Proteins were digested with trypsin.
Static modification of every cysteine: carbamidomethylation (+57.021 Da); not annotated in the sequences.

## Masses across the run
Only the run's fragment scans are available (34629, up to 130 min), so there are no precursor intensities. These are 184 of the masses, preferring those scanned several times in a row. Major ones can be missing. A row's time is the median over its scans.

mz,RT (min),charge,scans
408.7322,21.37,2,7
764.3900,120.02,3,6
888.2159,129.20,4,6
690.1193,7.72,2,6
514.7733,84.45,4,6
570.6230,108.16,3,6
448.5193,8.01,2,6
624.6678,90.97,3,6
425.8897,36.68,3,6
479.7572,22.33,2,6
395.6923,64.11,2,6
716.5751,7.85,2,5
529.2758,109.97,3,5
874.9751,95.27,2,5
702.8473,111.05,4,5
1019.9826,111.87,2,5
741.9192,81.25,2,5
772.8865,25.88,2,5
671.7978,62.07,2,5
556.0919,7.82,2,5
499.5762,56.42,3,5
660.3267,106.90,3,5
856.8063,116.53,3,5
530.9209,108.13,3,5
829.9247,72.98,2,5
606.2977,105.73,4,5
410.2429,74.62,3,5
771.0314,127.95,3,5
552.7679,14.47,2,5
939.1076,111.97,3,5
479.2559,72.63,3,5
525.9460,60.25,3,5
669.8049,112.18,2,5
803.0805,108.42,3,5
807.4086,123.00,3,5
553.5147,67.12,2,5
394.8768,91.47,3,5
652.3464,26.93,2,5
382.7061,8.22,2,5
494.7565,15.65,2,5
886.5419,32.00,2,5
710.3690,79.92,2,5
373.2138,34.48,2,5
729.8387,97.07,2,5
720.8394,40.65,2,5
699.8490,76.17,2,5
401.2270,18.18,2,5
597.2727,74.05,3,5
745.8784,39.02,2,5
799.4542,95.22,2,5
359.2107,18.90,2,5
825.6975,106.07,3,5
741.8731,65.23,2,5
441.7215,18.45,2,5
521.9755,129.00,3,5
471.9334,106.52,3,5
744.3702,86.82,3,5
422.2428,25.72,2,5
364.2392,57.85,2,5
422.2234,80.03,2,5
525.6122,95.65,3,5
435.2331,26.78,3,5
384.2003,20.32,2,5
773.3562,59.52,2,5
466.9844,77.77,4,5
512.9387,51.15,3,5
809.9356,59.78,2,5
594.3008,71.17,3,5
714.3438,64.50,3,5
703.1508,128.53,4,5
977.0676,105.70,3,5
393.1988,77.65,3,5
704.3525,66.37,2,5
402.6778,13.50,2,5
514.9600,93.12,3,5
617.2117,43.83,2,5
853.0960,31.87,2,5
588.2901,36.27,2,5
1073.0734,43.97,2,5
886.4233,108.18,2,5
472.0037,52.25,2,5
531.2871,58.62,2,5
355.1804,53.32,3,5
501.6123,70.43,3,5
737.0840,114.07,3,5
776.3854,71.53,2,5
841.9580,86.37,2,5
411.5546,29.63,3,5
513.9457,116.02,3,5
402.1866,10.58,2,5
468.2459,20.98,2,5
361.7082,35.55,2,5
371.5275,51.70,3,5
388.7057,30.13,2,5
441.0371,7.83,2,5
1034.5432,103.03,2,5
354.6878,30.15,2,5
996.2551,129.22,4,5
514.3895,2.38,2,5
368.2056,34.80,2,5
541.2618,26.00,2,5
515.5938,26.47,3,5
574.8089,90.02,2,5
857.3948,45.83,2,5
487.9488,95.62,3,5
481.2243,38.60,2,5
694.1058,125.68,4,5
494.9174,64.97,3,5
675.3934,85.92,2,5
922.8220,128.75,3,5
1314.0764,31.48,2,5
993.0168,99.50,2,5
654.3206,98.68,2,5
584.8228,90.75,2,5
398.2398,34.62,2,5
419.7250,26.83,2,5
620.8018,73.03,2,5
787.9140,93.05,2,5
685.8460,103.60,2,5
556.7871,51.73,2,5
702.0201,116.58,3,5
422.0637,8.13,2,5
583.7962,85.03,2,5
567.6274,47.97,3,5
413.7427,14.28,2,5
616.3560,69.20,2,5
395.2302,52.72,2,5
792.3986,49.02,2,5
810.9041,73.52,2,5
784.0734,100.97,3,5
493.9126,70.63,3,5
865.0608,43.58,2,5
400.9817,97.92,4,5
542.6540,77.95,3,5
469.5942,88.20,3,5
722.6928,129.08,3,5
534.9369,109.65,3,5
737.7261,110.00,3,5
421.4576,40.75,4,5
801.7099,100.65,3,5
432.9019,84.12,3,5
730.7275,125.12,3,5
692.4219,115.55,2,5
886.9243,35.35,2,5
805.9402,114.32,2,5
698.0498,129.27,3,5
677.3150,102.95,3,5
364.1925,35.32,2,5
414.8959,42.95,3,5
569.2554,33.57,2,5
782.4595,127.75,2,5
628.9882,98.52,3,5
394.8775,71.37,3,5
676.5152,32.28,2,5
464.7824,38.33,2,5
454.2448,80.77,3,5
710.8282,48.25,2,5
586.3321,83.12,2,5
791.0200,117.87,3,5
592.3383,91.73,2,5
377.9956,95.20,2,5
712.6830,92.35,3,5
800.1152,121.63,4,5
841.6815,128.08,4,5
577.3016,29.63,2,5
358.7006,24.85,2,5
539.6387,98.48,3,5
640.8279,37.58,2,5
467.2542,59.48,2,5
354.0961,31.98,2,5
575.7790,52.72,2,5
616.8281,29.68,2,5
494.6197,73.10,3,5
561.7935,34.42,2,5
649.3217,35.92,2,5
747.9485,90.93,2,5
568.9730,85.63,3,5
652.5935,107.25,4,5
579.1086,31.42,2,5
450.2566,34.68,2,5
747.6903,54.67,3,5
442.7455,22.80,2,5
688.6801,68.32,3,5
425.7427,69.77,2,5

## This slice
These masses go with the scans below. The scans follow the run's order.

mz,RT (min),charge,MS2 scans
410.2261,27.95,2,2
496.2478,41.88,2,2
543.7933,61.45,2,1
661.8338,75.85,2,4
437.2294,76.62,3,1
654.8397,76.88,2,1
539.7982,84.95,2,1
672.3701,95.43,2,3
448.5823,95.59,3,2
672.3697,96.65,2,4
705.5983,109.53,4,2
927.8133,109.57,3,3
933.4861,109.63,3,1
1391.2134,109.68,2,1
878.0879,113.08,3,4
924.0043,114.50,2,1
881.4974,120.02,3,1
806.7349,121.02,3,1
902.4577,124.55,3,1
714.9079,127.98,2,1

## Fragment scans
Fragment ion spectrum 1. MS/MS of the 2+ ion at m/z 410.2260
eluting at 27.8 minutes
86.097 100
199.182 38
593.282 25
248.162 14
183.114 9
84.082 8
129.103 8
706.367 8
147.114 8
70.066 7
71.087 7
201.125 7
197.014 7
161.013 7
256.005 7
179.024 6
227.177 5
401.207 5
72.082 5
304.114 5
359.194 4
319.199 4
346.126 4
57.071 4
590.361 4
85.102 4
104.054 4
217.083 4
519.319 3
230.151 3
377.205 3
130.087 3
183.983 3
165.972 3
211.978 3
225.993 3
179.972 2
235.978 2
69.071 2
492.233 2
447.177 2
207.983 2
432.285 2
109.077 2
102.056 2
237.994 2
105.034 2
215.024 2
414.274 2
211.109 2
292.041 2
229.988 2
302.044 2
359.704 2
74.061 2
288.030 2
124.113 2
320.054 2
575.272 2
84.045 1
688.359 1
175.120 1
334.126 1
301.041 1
Peak identities:
y1 +K 147.114
y2 +T 248.162
y3 +E 377.205
y4 +D 492.233
y5 +T 593.282
y6 +I 706.367
b2 +II 227.177
y1-H2O 129.103
y1-NH3 130.087
y2-H2O 230.151
y3-H2O 359.194
y5-H2O 575.272
y6-H2O 688.359
a2 199.182
int. TD 217.083
int. TDE 346.126
int. TDET 447.177
imm(T) 74.061
imm(E-H2O) 84.045
imm(K-NH3) 84.082
imm(L/I) 86.097
imm(E) 102.056
Rank 1: IITDETK
Confidence in the match: 98%

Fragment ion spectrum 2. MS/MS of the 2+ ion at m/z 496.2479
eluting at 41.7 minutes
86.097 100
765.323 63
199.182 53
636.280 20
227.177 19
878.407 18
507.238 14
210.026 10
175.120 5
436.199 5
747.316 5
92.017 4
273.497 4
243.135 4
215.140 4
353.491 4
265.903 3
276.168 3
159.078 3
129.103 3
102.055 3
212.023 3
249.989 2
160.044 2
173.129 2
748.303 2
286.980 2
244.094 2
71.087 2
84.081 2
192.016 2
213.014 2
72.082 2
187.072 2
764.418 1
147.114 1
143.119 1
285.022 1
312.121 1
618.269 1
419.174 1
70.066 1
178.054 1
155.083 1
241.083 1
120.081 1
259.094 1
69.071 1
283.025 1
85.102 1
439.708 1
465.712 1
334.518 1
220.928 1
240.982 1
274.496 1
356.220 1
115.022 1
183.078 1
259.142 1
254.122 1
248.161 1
Peak identities:
y1 +R 175.120
y2 +T 276.168
y3 +C 436.199
y4 +A 507.238
y4 2+ 254.122
y5 +E 636.280
y6 +E 765.323
y7 +L 878.407
y7 2+ 439.708
b2 +IL 227.177
b3 +E 356.220
y2-NH3 259.142
y3-NH3 419.174
y5-H2O 618.269
y6-H2O 747.316
y6-NH3 748.303
a2 199.182
int. LE-CO 215.140
int. EE-H2O 241.083
int. LE 243.135
int. EE 259.094
imm(L/I) 86.097
imm(E) 102.055
Rank 1: ILEEACTR
Confidence in the match: 50%
Alternatives: LLEEACTR (confidence 50%)

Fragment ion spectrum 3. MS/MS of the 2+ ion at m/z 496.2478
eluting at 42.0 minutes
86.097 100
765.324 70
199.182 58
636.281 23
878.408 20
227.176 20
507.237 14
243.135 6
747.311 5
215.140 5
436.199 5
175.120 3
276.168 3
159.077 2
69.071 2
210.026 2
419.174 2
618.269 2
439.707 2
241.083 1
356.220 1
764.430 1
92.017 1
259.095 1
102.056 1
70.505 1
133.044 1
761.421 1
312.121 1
Peak identities:
y1 +R 175.120
y2 +T 276.168
y3 +C 436.199
y4 +A 507.237
y5 +E 636.281
y6 +E 765.324
y7 +L 878.408
y7 2+ 439.707
b2 +IL 227.176
b3 +E 356.220
y3-NH3 419.174
y5-H2O 618.269
y6-H2O 747.311
a2 199.182
int. LE-CO 215.140
int. EE-H2O 241.083
int. LE 243.135
int. EE 259.095
imm(L/I) 86.097
imm(E) 102.056
imm(C(cam)) 133.044
Rank 1: ILEEACTR
Confidence in the match: 50%
Alternatives: LLEEACTR (confidence 50%)

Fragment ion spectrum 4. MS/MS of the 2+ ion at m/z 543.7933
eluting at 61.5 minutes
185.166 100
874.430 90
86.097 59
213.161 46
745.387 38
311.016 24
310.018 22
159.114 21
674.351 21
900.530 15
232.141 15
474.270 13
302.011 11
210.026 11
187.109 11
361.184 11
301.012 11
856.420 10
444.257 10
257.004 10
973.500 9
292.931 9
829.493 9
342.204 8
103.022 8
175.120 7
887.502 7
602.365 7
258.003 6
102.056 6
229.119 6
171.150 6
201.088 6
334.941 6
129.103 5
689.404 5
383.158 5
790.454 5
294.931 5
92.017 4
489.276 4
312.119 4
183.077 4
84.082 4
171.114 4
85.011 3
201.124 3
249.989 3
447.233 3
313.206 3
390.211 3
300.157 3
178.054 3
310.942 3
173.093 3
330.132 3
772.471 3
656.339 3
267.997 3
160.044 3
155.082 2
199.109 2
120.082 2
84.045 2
Peak identities:
y1 +R 175.120
y2 +G 232.141
y3 +E 361.184
y4 +L 474.270
y6 +EA 674.351
y7 +A 745.387
y8 +E 874.430
y9 +V 973.500
b2 +LV 213.161
b3 +E 342.204
y6-H2O 656.339
y8-H2O 856.420
a2 185.166
int. EA-CO 173.093
int. EA-H2O 183.077
int. EA 201.088
int. VE-CO 201.124
int. VE 229.119
int. VEA 300.157
int. EAE-H2O 312.119
int. EAE 330.132
imm(E-H2O) 84.045
imm(L/I) 86.097
imm(E) 102.056
Rank 1: LVEAEALEGR
Confidence in the match: 99%

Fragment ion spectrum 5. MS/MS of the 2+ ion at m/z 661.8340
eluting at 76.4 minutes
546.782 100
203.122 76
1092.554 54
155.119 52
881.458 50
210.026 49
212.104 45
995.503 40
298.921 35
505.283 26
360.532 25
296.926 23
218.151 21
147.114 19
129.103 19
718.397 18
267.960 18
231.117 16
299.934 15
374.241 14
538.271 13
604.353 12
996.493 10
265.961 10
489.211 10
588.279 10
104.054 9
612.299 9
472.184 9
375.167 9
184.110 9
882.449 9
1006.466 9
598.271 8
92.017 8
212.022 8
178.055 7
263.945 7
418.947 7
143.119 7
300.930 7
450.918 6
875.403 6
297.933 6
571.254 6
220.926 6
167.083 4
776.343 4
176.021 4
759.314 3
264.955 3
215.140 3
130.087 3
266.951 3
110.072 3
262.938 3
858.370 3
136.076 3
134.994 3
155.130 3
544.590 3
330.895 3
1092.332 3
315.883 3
Peak identities:
y1 +K 147.114
y2 +A 218.151
y4 +GV 374.241
y5 +M 505.283
y6 +V 604.353
y7 +N 718.397
y8 +Y 881.458
y9 +N 995.503
y10 +P 1092.554
y10 2+ 546.782
y11 2+ +M 612.299
b2 +VM 231.117
y1-H2O 129.103
y1-NH3 130.087
y10-NH3 2+ 538.271
a2 203.122
int. PN-CO 184.110
int. PN 212.104
int. PNY 375.167
int. PNYN 489.211
int. PNYNV 588.279
imm(M) 104.054
imm(Y) 136.076
Rank 1: VMPNYNVMGVAK
Confidence in the match: 99%

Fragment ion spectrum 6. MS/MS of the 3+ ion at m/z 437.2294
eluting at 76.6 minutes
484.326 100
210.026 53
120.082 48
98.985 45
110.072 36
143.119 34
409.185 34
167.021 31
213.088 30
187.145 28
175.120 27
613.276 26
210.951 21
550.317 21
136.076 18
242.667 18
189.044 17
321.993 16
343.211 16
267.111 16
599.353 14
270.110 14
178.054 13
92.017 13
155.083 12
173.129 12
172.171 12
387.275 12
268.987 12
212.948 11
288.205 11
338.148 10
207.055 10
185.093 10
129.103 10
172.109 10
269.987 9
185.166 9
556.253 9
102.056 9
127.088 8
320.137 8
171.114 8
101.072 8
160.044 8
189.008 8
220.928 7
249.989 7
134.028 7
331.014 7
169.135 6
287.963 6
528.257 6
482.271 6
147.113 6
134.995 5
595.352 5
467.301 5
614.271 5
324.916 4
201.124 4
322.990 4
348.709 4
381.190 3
Peak identities:
y1 +R 175.120
y2 +L 288.205
y3 +V 387.275
y4 +P 484.326
y4 2+ 242.667
y5 +D 599.353
y6 2+ +P 348.709
b2 +HE 267.111
b3 +A 338.148
b4 +A 409.185
b5 +F 556.253
b6 +G 613.276
y4-NH3 467.301
b3-H2O 320.137
a4 381.190
a5 528.257
int. GPD 270.110
imm(E) 102.056
imm(H) 110.072
imm(F) 120.082
Rank 1: HEAAFGPDPVLR selected as M+1
Confidence in the match: 99%

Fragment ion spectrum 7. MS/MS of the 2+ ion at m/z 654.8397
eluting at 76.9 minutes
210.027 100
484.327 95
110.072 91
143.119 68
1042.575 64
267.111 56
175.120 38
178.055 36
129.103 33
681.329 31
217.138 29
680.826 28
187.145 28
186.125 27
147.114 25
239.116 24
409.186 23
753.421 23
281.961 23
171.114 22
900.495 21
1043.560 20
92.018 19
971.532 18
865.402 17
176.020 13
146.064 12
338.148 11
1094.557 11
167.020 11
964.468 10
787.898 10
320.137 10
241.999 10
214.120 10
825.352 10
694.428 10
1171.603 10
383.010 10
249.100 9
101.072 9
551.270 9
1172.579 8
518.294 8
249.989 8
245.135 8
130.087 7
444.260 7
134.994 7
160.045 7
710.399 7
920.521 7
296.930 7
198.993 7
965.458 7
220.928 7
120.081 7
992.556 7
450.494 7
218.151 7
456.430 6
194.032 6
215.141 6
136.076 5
Peak identities:
y1 +R 175.120
y4 +PVL 484.327
y7 +GPD 753.421
y8 +F 900.495
y9 +A 971.532
y10 +A 1042.575
y11 +E 1171.603
b2 +HE 267.111
b3 +A 338.148
b4 +A 409.186
b8 825.352
b2-H2O 249.100
b3-H2O 320.137
a2 239.116
imm(H) 110.072
imm(F) 120.081
Rank 1: HEAAFGPDPVLR
Confidence in the match: 99%

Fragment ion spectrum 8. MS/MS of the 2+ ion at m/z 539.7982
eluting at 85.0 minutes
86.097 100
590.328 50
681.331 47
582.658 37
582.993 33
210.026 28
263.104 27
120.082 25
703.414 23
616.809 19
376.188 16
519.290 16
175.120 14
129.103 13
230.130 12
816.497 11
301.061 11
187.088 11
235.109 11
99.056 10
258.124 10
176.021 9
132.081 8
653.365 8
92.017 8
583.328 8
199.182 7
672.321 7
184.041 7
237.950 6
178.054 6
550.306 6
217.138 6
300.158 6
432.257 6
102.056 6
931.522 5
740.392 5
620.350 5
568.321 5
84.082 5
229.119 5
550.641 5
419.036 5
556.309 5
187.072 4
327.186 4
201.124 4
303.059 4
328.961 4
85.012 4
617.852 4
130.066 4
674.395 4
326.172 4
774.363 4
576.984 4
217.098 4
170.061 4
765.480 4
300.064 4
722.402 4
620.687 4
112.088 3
Peak identities:
y1 +R 175.120
y4 +GVT 432.257
y5 +S 519.290
y6 +A 590.328
y7 +I 703.414
y8 +L 816.497
y9 +D 931.522
b2 +FD 263.104
b3 +L 376.188
a2 235.109
int. VT 201.124
int. DL 229.119
imm(L/I) 86.097
imm(R-NH3) 112.088
imm(F) 120.082
Rank 1: FDLIASGVTR
Confidence in the match: 99%

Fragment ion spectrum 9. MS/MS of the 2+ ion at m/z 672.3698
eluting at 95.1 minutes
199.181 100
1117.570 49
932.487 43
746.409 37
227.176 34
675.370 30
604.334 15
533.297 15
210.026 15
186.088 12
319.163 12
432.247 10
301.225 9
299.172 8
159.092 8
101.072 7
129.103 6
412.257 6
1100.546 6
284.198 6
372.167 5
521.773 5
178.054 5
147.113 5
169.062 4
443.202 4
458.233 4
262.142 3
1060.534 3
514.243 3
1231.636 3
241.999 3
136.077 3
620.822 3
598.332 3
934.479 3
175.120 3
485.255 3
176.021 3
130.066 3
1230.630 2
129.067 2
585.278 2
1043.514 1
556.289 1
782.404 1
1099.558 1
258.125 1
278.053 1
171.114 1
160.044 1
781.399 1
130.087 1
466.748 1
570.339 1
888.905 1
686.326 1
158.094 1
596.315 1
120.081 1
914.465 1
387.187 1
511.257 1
Peak identities:
y1 +K 147.113
y2 +D 262.142
y3 +G 319.163
y4 +L 432.247
y5 +T 533.297
y6 +A 604.334
y7 +A 675.370
y8 +A 746.409
y9 +W 932.487
y9 2+ 466.748
y11 +GQ 1117.570
b2 +LI 227.176
b3 +G 284.198
b4 +Q 412.257
b5 +W 598.332
y1-H2O 129.103
y1-NH3 130.087
y9-NH3 2+ 458.233
y10-NH3 1043.514
y10-H2O 2+ 521.773
y11-H2O 1099.558
y11-NH3 1100.546
a2 199.181
a5 570.339
int. GQ-CO 158.094
int. IG 171.114
int. GQ 186.088
int. WA 258.125
int. IGQ 299.172
int. GQW 372.167
int. TLGD 387.187
int. GQWA 443.202
int. IGQW 485.255
imm(Q) 101.072
imm(W) 159.092
Rank 1: LIGQWAAATLGDK
Confidence in the match: 99%

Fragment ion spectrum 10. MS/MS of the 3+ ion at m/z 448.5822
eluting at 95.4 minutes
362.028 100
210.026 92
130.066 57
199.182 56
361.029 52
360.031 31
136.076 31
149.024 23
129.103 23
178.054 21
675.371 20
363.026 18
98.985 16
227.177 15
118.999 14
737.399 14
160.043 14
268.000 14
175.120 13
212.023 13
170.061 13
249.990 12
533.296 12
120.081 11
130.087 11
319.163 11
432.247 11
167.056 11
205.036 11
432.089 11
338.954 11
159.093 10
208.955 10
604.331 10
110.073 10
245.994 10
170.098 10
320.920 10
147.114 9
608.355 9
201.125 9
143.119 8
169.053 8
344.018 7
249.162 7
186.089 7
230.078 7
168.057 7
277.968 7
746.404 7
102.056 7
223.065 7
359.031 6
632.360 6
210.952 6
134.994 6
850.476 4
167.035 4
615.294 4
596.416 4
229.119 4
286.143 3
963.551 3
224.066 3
The same neutral mass as scan 9, at another charge and at about the same time. Recurring here: scan 9's b2, y1, y3, y4, y5, y6, y7 and y8.
Peak identities:
y1 +K 147.114
y3 +GD 319.163
y4 +L 432.247
y5 +T 533.296
y6 +A 604.331
y7 +A 675.371
y8 +A 746.404
b2 +LI 227.177
y1-H2O 129.103
y1-NH3 130.087
a2 199.182
imm(W) 159.093
Rank 1: LIGQWAAATLGDK
Confidence in the match: 99%

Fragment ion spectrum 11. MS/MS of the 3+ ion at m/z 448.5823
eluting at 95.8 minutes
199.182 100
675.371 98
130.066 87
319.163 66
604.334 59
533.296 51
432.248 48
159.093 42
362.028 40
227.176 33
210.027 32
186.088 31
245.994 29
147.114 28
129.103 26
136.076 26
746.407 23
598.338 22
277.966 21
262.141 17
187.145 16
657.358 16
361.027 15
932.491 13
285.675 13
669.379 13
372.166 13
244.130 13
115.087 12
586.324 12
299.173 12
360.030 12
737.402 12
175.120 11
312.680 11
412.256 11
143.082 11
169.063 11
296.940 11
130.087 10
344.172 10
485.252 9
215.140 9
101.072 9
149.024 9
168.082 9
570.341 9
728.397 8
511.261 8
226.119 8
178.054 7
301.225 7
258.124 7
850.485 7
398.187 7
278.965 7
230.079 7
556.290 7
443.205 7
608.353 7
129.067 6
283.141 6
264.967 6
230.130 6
The same neutral mass as scan 9, in a different charge state. Shared peaks include scan 9's y2, y3, y4, y5, y6, y7, y8 and y9.
Peak identities:
y1 +K 147.114
y2 +D 262.141
y3 +G 319.163
y4 +L 432.248
y5 +T 533.296
y6 +A 604.334
y7 +A 675.371
y8 +A 746.407
y9 +W 932.491
b2 +LI 227.176
b4 +GQ 412.256
b5 +W 598.338
b6 +A 669.379
y1-H2O 129.103
y1-NH3 130.087
y2-H2O 244.130
y6-H2O 586.324
y7-H2O 657.358
y8-H2O 728.397
a2 199.182
a5 570.341
int. AA-CO 115.087
int. AA 143.082
int. GQ 186.088
int. TL-CO 187.145
int. TL 215.140
int. WA-CO 230.130
int. WA 258.124
int. IGQ 299.173
int. GQW 372.166
int. GQWA 443.205
int. IGQW 485.252
imm(Q) 101.072
imm(W) 159.093
Rank 1: LIGQWAAATLGDK
Confidence in the match: 99%

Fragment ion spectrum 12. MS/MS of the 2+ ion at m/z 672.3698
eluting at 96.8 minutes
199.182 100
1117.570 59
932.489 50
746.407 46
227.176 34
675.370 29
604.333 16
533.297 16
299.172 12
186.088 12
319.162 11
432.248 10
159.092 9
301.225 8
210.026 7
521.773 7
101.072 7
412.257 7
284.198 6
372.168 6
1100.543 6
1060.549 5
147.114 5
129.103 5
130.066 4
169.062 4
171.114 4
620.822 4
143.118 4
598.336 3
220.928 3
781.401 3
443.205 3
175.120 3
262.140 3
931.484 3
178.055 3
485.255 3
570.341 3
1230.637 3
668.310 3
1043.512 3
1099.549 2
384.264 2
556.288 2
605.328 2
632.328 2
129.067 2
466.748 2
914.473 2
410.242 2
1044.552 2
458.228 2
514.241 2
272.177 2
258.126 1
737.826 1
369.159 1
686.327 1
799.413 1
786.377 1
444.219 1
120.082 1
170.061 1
Same precursor as scan 9, but 2 min later. Shared peaks include that scan's y4, y5, y6, y7, y8, y9, y9 2+ and y11.
Peak identities:
y1 +K 147.114
y2 +D 262.140
y3 +G 319.162
y4 +L 432.248
y5 +T 533.297
y6 +A 604.333
y7 +A 675.370
y8 +A 746.407
y9 +W 932.489
y9 2+ 466.748
y10 +Q 1060.549
y11 +G 1117.570
b2 +LI 227.176
b3 +G 284.198
b4 +Q 412.257
b5 +W 598.336
y1-H2O 129.103
y9-H2O 914.473
y10-NH3 1043.512
y10-H2O 2+ 521.773
y11-H2O 1099.549
y11-NH3 1100.543
a2 199.182
a4 384.264
a5 570.341
int. IG-CO 143.118
int. IG 171.114
int. GQ 186.088
int. WA 258.126
int. IGQ 299.172
int. GQW 372.168
int. GQWA 443.205
int. IGQW 485.255
imm(Q) 101.072
imm(W) 159.092
Rank 1: LIGQWAAATLGDK
Confidence in the match: 99%

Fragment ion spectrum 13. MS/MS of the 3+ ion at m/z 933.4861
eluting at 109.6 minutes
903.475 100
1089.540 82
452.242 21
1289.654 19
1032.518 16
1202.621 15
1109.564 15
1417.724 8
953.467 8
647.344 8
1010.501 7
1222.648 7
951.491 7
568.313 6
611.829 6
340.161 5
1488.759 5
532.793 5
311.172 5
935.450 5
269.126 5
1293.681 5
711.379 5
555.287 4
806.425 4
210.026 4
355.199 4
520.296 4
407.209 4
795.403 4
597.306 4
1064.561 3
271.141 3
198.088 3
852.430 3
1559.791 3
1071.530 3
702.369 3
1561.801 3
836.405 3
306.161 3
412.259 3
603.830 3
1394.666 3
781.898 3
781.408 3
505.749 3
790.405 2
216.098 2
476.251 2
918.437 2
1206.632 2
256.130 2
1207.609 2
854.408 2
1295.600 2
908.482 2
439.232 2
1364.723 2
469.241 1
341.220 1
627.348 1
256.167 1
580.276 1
Peak identities:
y2 +MR 306.161
y3 +T 407.209
y4 +L 520.296
y7 +GTQ 806.425
b3 +GTP 256.130
b4 +V 355.199
b5 +N 469.241
b6 +Q 597.306
b9 +GEA 854.408
b10 +V 953.467
b11 +G 1010.501
b12 +V 1109.564
b13 +I 1222.648
b14 +A 1293.681
b15 +A 1364.723
b6-NH3 580.276
b9-H2O 836.405
b10-H2O 935.450
b17-H2O 1561.801
Rank 1: GTPVNQGEAVGVIAAQSIGEP(ox)GTQLTMR selected as M+1
Confidence in the match: 90%

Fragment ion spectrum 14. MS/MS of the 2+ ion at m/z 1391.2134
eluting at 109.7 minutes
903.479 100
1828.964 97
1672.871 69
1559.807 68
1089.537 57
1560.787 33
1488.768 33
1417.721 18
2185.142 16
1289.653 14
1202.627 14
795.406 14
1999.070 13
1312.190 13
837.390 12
Peak identities:
y8 903.479
y10 +GE 1089.537
y11 +I 1202.627
y12 +S 1289.653
y13 +Q 1417.721
y14 +A 1488.768
y15 +A 1559.807
y16 +I 1672.871
y18 +GV 1828.964
y20 +AV 1999.070
y22 +GE 2185.142
y26 2+ 1312.190
b9-NH3 837.390
Rank 1: GTPVNQGEAVGVIAAQSIGEPGTQLTMR
Confidence in the match: 90%

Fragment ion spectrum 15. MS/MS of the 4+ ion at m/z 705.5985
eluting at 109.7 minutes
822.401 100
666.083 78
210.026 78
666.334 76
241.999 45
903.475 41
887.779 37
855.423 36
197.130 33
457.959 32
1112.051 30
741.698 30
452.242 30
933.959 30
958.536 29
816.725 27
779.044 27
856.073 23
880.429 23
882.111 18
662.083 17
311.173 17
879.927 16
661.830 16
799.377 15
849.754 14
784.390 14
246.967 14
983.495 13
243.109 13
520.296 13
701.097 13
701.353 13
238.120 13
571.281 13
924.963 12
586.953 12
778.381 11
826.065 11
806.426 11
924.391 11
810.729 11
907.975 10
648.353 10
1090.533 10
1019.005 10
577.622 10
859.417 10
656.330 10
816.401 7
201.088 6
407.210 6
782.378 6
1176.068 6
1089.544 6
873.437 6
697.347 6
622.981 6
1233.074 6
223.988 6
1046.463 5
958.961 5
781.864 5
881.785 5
Peak identities:
y3 +TMR 407.210
y4 +L 520.296
y5 +Q 648.353
y7 +GT 806.426
y8 +P 903.475
y8 2+ 452.242
y15 2+ 799.377
y18 2+ +GVI 933.959
y19 2+ +V 983.495
y20 2+ +A 1019.005
y22 2+ +GE 1112.051
y23 2+ +Q 1176.068
y26 4+ +PVN 666.083
y18-H2O 2+ 924.963
b3-H2O 238.120
parent-H2O 4+ 701.097
parent-NH3 4+ 701.353
int. PVN 311.173
y26 4+ 13C 666.334
Rank 1: GTPVNQGEAVGVIAAQSIGEPGTQLTMR and a calcium ion in place of two protons (+37.947 Da), position not fixed by the fragments
Confidence in the match: 40%

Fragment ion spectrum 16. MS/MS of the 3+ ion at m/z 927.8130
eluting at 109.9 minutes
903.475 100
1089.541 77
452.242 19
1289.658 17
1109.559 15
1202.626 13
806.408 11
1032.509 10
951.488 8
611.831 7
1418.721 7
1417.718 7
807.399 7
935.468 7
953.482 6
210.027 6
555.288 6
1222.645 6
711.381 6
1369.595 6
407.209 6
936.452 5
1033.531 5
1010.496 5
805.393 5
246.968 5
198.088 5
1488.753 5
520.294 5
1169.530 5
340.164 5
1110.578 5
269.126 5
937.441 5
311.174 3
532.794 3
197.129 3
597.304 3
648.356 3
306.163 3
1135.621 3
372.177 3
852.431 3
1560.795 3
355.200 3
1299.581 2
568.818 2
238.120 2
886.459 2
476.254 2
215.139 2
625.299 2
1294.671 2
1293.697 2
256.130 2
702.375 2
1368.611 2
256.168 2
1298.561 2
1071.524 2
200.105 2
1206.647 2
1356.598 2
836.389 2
The same neutral mass as scan 14, in a different charge state and at about the same time. Shared peaks include scan 14's y8, y10, y11, y12, y13 and y14.
Peak identities:
y2 +MR 306.163
y3 +T 407.209
y4 +L 520.294
y5 +Q 648.356
y8 +PGT 903.475
y8 2+ 452.242
y9 +E 1032.509
y10 +G 1089.541
y11 +I 1202.626
y12 +S 1289.658
y13 +Q 1417.718
y14 +A 1488.753
b3 +GTP 256.130
b4 +V 355.200
b6 +NQ 597.304
b10 953.482
b11 +G 1010.496
b12 +V 1109.559
b13 +I 1222.645
b14 +A 1293.697
y10-H2O 1071.524
b3-H2O 238.120
b9-H2O 836.389
b10-H2O 935.468
b10-NH3 936.452
int. PV 197.129
int. AQ 200.105
int. LT 215.139
int. VGV 256.168
int. PVN 311.174
int. PVNQGE 625.299
y13 13C 1418.721
Rank 1: GTPVNQGEAVGVIAAQSIGEPGTQLTMR
Confidence in the match: 99%

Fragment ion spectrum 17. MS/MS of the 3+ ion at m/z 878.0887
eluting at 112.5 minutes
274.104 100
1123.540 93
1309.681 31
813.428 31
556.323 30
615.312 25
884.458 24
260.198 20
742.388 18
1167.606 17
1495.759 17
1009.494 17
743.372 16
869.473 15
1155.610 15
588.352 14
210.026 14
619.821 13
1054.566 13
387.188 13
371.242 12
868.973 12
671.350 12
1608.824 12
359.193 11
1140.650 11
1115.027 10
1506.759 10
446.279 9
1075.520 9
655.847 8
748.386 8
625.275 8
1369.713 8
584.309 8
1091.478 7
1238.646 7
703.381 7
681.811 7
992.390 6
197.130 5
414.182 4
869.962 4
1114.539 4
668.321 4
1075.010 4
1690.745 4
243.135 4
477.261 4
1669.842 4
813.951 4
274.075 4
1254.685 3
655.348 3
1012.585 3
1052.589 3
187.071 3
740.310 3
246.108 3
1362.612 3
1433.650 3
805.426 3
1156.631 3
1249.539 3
Peak identities:
y3 +PVR 371.242
y5 +GQ 556.323
y6 +D 671.350
y7 +A 742.388
y8 +A 813.428
y9 +A 884.458
y11 +GL 1054.566
y12 +T 1155.610
y13 +V 1254.685
y14 +D 1369.713
y15 +H 1506.759
y16 +Y 1669.842
y19 2+ +GQY 1009.494
y20 2+ +M 1075.010
y21 2+ +P 1123.540
b3 +SGE 274.104
b4 +I 387.188
y21-H2O 2+ 1114.539
y21-NH3 2+ 1115.027
a3 246.108
a4 359.193
int. GE 187.071
int. PV 197.130
int. EI 243.135
int. PMGQ 414.182
int. PMGQYY 740.310
y20 2+ 13C 1075.520
Rank 1: SGEIPMGQYYHDVTGLAAADGQPVR
Confidence in the match: 99%

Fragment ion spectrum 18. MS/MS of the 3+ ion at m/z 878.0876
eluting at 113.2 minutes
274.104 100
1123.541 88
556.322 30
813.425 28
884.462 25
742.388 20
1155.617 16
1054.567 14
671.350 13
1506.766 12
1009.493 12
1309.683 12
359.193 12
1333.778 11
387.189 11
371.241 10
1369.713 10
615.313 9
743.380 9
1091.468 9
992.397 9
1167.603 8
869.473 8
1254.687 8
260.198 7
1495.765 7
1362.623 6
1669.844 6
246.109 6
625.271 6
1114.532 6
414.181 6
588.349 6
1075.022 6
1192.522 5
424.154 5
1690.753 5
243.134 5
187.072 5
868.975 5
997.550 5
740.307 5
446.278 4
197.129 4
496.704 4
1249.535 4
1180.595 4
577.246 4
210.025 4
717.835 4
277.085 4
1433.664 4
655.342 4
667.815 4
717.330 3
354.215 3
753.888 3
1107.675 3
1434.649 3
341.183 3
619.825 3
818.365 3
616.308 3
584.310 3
The same precursor as scan 17. The peaks in common include scan 17's y12, y13, y14, y15, y16, y19 2+, y20 2+ and y21 2+.
Peak identities:
y3 +PVR 371.241
y5 +GQ 556.322
y6 +D 671.350
y7 +A 742.388
y8 +A 813.425
y9 +A 884.462
y10 +L 997.550
y11 +G 1054.567
y12 +T 1155.617
y13 +V 1254.687
y14 +D 1369.713
y15 +H 1506.766
y15 2+ 753.888
y16 +Y 1669.844
y19 2+ +GQY 1009.493
y20 2+ +M 1075.022
y21 2+ +P 1123.541
b3 +SGE 274.104
b4 +I 387.189
b15 2+ 818.365
y3-NH3 354.215
y21-H2O 2+ 1114.532
a3 246.109
a4 359.193
int. GE 187.072
int. PV 197.129
int. EI 243.134
int. PMGQ 414.181
int. PMGQY 577.246
int. PMGQYY 740.307
Rank 1: SGEIPMGQYYHDVTGLAAADGQPVR
Confidence in the match: 99%

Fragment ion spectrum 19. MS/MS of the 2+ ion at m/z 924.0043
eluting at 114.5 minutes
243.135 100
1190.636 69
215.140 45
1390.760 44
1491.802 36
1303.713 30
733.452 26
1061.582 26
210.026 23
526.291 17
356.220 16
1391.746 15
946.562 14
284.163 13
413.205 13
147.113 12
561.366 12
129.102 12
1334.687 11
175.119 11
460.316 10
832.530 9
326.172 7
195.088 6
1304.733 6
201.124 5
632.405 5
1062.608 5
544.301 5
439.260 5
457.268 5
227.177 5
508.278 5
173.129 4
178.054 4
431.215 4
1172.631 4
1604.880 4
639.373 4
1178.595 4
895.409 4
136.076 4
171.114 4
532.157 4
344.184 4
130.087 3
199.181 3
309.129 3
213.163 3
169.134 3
Peak identities:
y1 +K 147.113
y4 +SLL 460.316
y5 +T 561.366
y6 +A 632.405
y7 +T 733.452
y8 +V 832.530
y9 +N 946.562
y10 +D 1061.582
y11 +E 1190.636
y12 +I 1303.713
y13 +S 1390.760
y14 +T 1491.802
y15 +I 1604.880
b2 +IE 243.135
b3 +I 356.220
b4 +T 457.268
b5 +S 544.301
y1-H2O 129.102
y1-NH3 130.087
y11-H2O 1172.631
b4-H2O 439.260
b5-H2O 526.291
b6-H2O 639.373
a2 215.140
int. SI-CO 173.129
int. LL-CO 199.181
int. SI 201.124
int. LL 227.177
int. EIT-H2O 326.172
int. EIT 344.184
int. EITS 431.215
Rank 1: IEITSIEDNVTATSLLK
Confidence in the match: 99%

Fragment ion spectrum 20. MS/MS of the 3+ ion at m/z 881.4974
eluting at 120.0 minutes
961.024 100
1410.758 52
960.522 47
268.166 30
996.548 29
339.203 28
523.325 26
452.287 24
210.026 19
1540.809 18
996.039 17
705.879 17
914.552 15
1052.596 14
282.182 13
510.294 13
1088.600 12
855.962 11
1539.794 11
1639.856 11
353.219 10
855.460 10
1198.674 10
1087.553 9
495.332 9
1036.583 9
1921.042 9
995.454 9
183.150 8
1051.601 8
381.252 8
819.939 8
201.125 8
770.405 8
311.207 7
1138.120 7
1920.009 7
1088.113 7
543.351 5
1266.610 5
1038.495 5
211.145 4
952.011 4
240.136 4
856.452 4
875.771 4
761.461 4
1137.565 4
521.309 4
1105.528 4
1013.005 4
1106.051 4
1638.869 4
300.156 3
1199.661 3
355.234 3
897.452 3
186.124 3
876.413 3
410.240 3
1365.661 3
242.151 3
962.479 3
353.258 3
Peak identities:
y10 914.552
y11 +H 1051.601
y12 +F 1198.674
y14 +PD 1410.758
y14 2+ 705.879
y15 +E 1539.794
y15 2+ 770.405
y16 +V 1638.869
y16 2+ 819.939
y17 2+ +A 855.460
y19 +PL 1920.009
y19 2+ 960.522
y20 2+ +A 996.039
y21 2+ +L 1052.596
y22 2+ +A 1088.113
b2 +TV 201.125
y19-NH3 2+ 952.011
b6-H2O 521.309
b17-H2O 2+ 855.962
int. AVA 242.151
int. VPA 268.166
int. LAP 282.182
int. AVE 300.156
int. PAVA 339.203
int. ALAP 353.219
int. AVAL 355.234
int. PLAV 381.252
int. PAVAL 452.287
int. PLAVE 510.294
int. PAVALA 523.325
y19 2+ 13C 961.024
y20 2+ 13C 996.548
y15 13C 1540.809
Rank 1: TVPAVALAPLAVEPDFHGTGIGGALIR
Confidence in the match: 90%

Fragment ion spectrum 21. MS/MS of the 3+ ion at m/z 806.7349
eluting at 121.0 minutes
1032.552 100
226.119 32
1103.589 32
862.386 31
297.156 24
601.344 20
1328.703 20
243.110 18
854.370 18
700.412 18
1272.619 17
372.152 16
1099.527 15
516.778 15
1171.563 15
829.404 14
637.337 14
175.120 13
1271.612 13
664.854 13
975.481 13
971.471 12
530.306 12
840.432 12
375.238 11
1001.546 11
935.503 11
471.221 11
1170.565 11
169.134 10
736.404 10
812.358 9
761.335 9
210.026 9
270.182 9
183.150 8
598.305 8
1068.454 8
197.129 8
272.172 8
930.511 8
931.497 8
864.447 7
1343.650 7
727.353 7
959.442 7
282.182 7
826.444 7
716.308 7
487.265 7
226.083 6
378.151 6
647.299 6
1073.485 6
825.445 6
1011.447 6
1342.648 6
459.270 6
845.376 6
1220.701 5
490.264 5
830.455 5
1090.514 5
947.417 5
Peak identities:
y1 +R 175.120
y3 +SI 375.238
y4 +D 490.264
y5 +F 637.337
y6 +V 736.404
y8 +AQ 935.503
y9 +P 1032.552
y9 2+ 516.778
y10 +A 1103.589
y12 +PQ 1328.703
y12 2+ 664.854
b2 +NQ 243.110
b3 +E 372.152
b4 +V 471.221
b6 +MN 716.308
b9 +LFN 1090.514
b2-NH3 226.083
b7-NH3 812.358
b8-NH3 959.442
b9-NH3 1073.485
int. PQ 226.119
int. PQA 297.156
Rank 1: NQEVMNLFNPQAPAQVFDSIR
Confidence in the match: 99%
Probably co-isolated: VGLATAQMLEFFER, charge 2, m/z 806.41; its peaks: b3 270.182, y4 598.305, y6 840.432, y7 971.471, y8 1099.527, y9 1170.565, y10 1271.612, y11 1342.648

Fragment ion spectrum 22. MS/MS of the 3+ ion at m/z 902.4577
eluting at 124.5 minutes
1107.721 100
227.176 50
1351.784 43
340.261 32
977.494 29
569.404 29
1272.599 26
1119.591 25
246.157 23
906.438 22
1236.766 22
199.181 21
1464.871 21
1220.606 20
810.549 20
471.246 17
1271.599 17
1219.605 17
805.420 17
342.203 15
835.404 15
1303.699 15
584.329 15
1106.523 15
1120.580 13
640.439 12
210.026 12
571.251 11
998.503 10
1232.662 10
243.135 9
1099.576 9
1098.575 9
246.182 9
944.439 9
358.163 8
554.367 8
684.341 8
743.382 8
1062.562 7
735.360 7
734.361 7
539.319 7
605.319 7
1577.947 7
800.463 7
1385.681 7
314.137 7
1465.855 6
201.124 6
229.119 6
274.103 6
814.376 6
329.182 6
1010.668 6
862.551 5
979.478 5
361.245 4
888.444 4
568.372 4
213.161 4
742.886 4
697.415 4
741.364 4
Peak identities:
y3 +TIK 361.245
y5 +DE 605.319
y6 +E 734.361
y7 +T 835.404
y8 +A 906.438
y9 +A 977.494
y10 +E 1106.523
y11 +I 1219.605
y17 2+ 888.444
b4 329.182
b9 814.376
b11 +LA 998.503
b14 +SAD 1271.599
y6 13C 735.360
y11 13C 1220.606
b14 13C 1272.599
Rank 1: IGSAPAMADLASADLVIEAATEDETIK selected as M+3
Confidence in the match: 99%

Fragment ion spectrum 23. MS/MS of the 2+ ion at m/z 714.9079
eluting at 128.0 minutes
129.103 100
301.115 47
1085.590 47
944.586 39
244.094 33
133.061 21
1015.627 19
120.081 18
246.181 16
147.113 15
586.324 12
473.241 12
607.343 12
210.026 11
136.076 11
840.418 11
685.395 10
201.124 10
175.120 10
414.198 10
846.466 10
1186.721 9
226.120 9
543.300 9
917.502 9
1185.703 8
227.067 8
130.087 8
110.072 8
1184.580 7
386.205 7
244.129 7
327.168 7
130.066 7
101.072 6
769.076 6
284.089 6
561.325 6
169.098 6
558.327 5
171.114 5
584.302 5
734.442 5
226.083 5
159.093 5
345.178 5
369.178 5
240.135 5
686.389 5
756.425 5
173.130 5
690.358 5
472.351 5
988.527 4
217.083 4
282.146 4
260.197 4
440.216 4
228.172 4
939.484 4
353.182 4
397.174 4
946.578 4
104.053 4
Peak identities:
y1 +K 147.113
y2 +L 260.197
y4 +LV 472.351
y6 +FD 734.442
y8 +PL 944.586
y9 +A 1015.627
b2 +DQ 244.094
b3 +G 301.115
b4 +L 414.198
y1-H2O 129.103
y1-NH3 130.087
b2-H2O 226.083
b2-NH3 227.067
b3-NH3 284.089
b4-NH3 397.174
a4 386.205
int. PLFD 473.241
int. PLFDL 586.324
int. PLFDLV 685.395
imm(Q) 101.072
imm(F) 120.081
Rank 1: DQGLAPLFDLVLK
Confidence in the match: 99%

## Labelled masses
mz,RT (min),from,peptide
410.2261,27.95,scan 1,IITDETK
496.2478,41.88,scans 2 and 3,ILEEACTR (I or L uncertain)
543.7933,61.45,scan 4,LVEAEALEGR
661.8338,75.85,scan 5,VMPNYNVMGVAK
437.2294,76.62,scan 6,HEAAFGPDPVLR selected as M+1
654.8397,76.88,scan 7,HEAAFGPDPVLR
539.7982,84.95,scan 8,FDLIASGVTR
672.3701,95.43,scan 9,LIGQWAAATLGDK
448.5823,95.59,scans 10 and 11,LIGQWAAATLGDK
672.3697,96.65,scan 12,LIGQWAAATLGDK
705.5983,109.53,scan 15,"GTPVNQGEAVGVIAAQSIGEPGTQLTMR, carrying a calcium ion in place of two protons (+37.947 Da) at an undetermined site (only a guess)"
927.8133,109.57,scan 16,GTPVNQGEAVGVIAAQSIGEPGTQLTMR
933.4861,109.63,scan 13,GTPVNQGEAVGVIAAQSIGEP(ox)GTQLTMR selected as M+1
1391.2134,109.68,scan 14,GTPVNQGEAVGVIAAQSIGEPGTQLTMR
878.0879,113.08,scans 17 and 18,SGEIPMGQYYHDVTGLAAADGQPVR
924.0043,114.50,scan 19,IEITSIEDNVTATSLLK
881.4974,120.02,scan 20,TVPAVALAPLAVEPDFHGTGIGGALIR
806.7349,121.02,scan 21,NQEVMNLFNPQAPAQVFDSIR
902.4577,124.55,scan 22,IGSAPAMADLASADLVIEAATEDETIK selected as M+3
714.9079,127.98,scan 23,DQGLAPLFDLVLK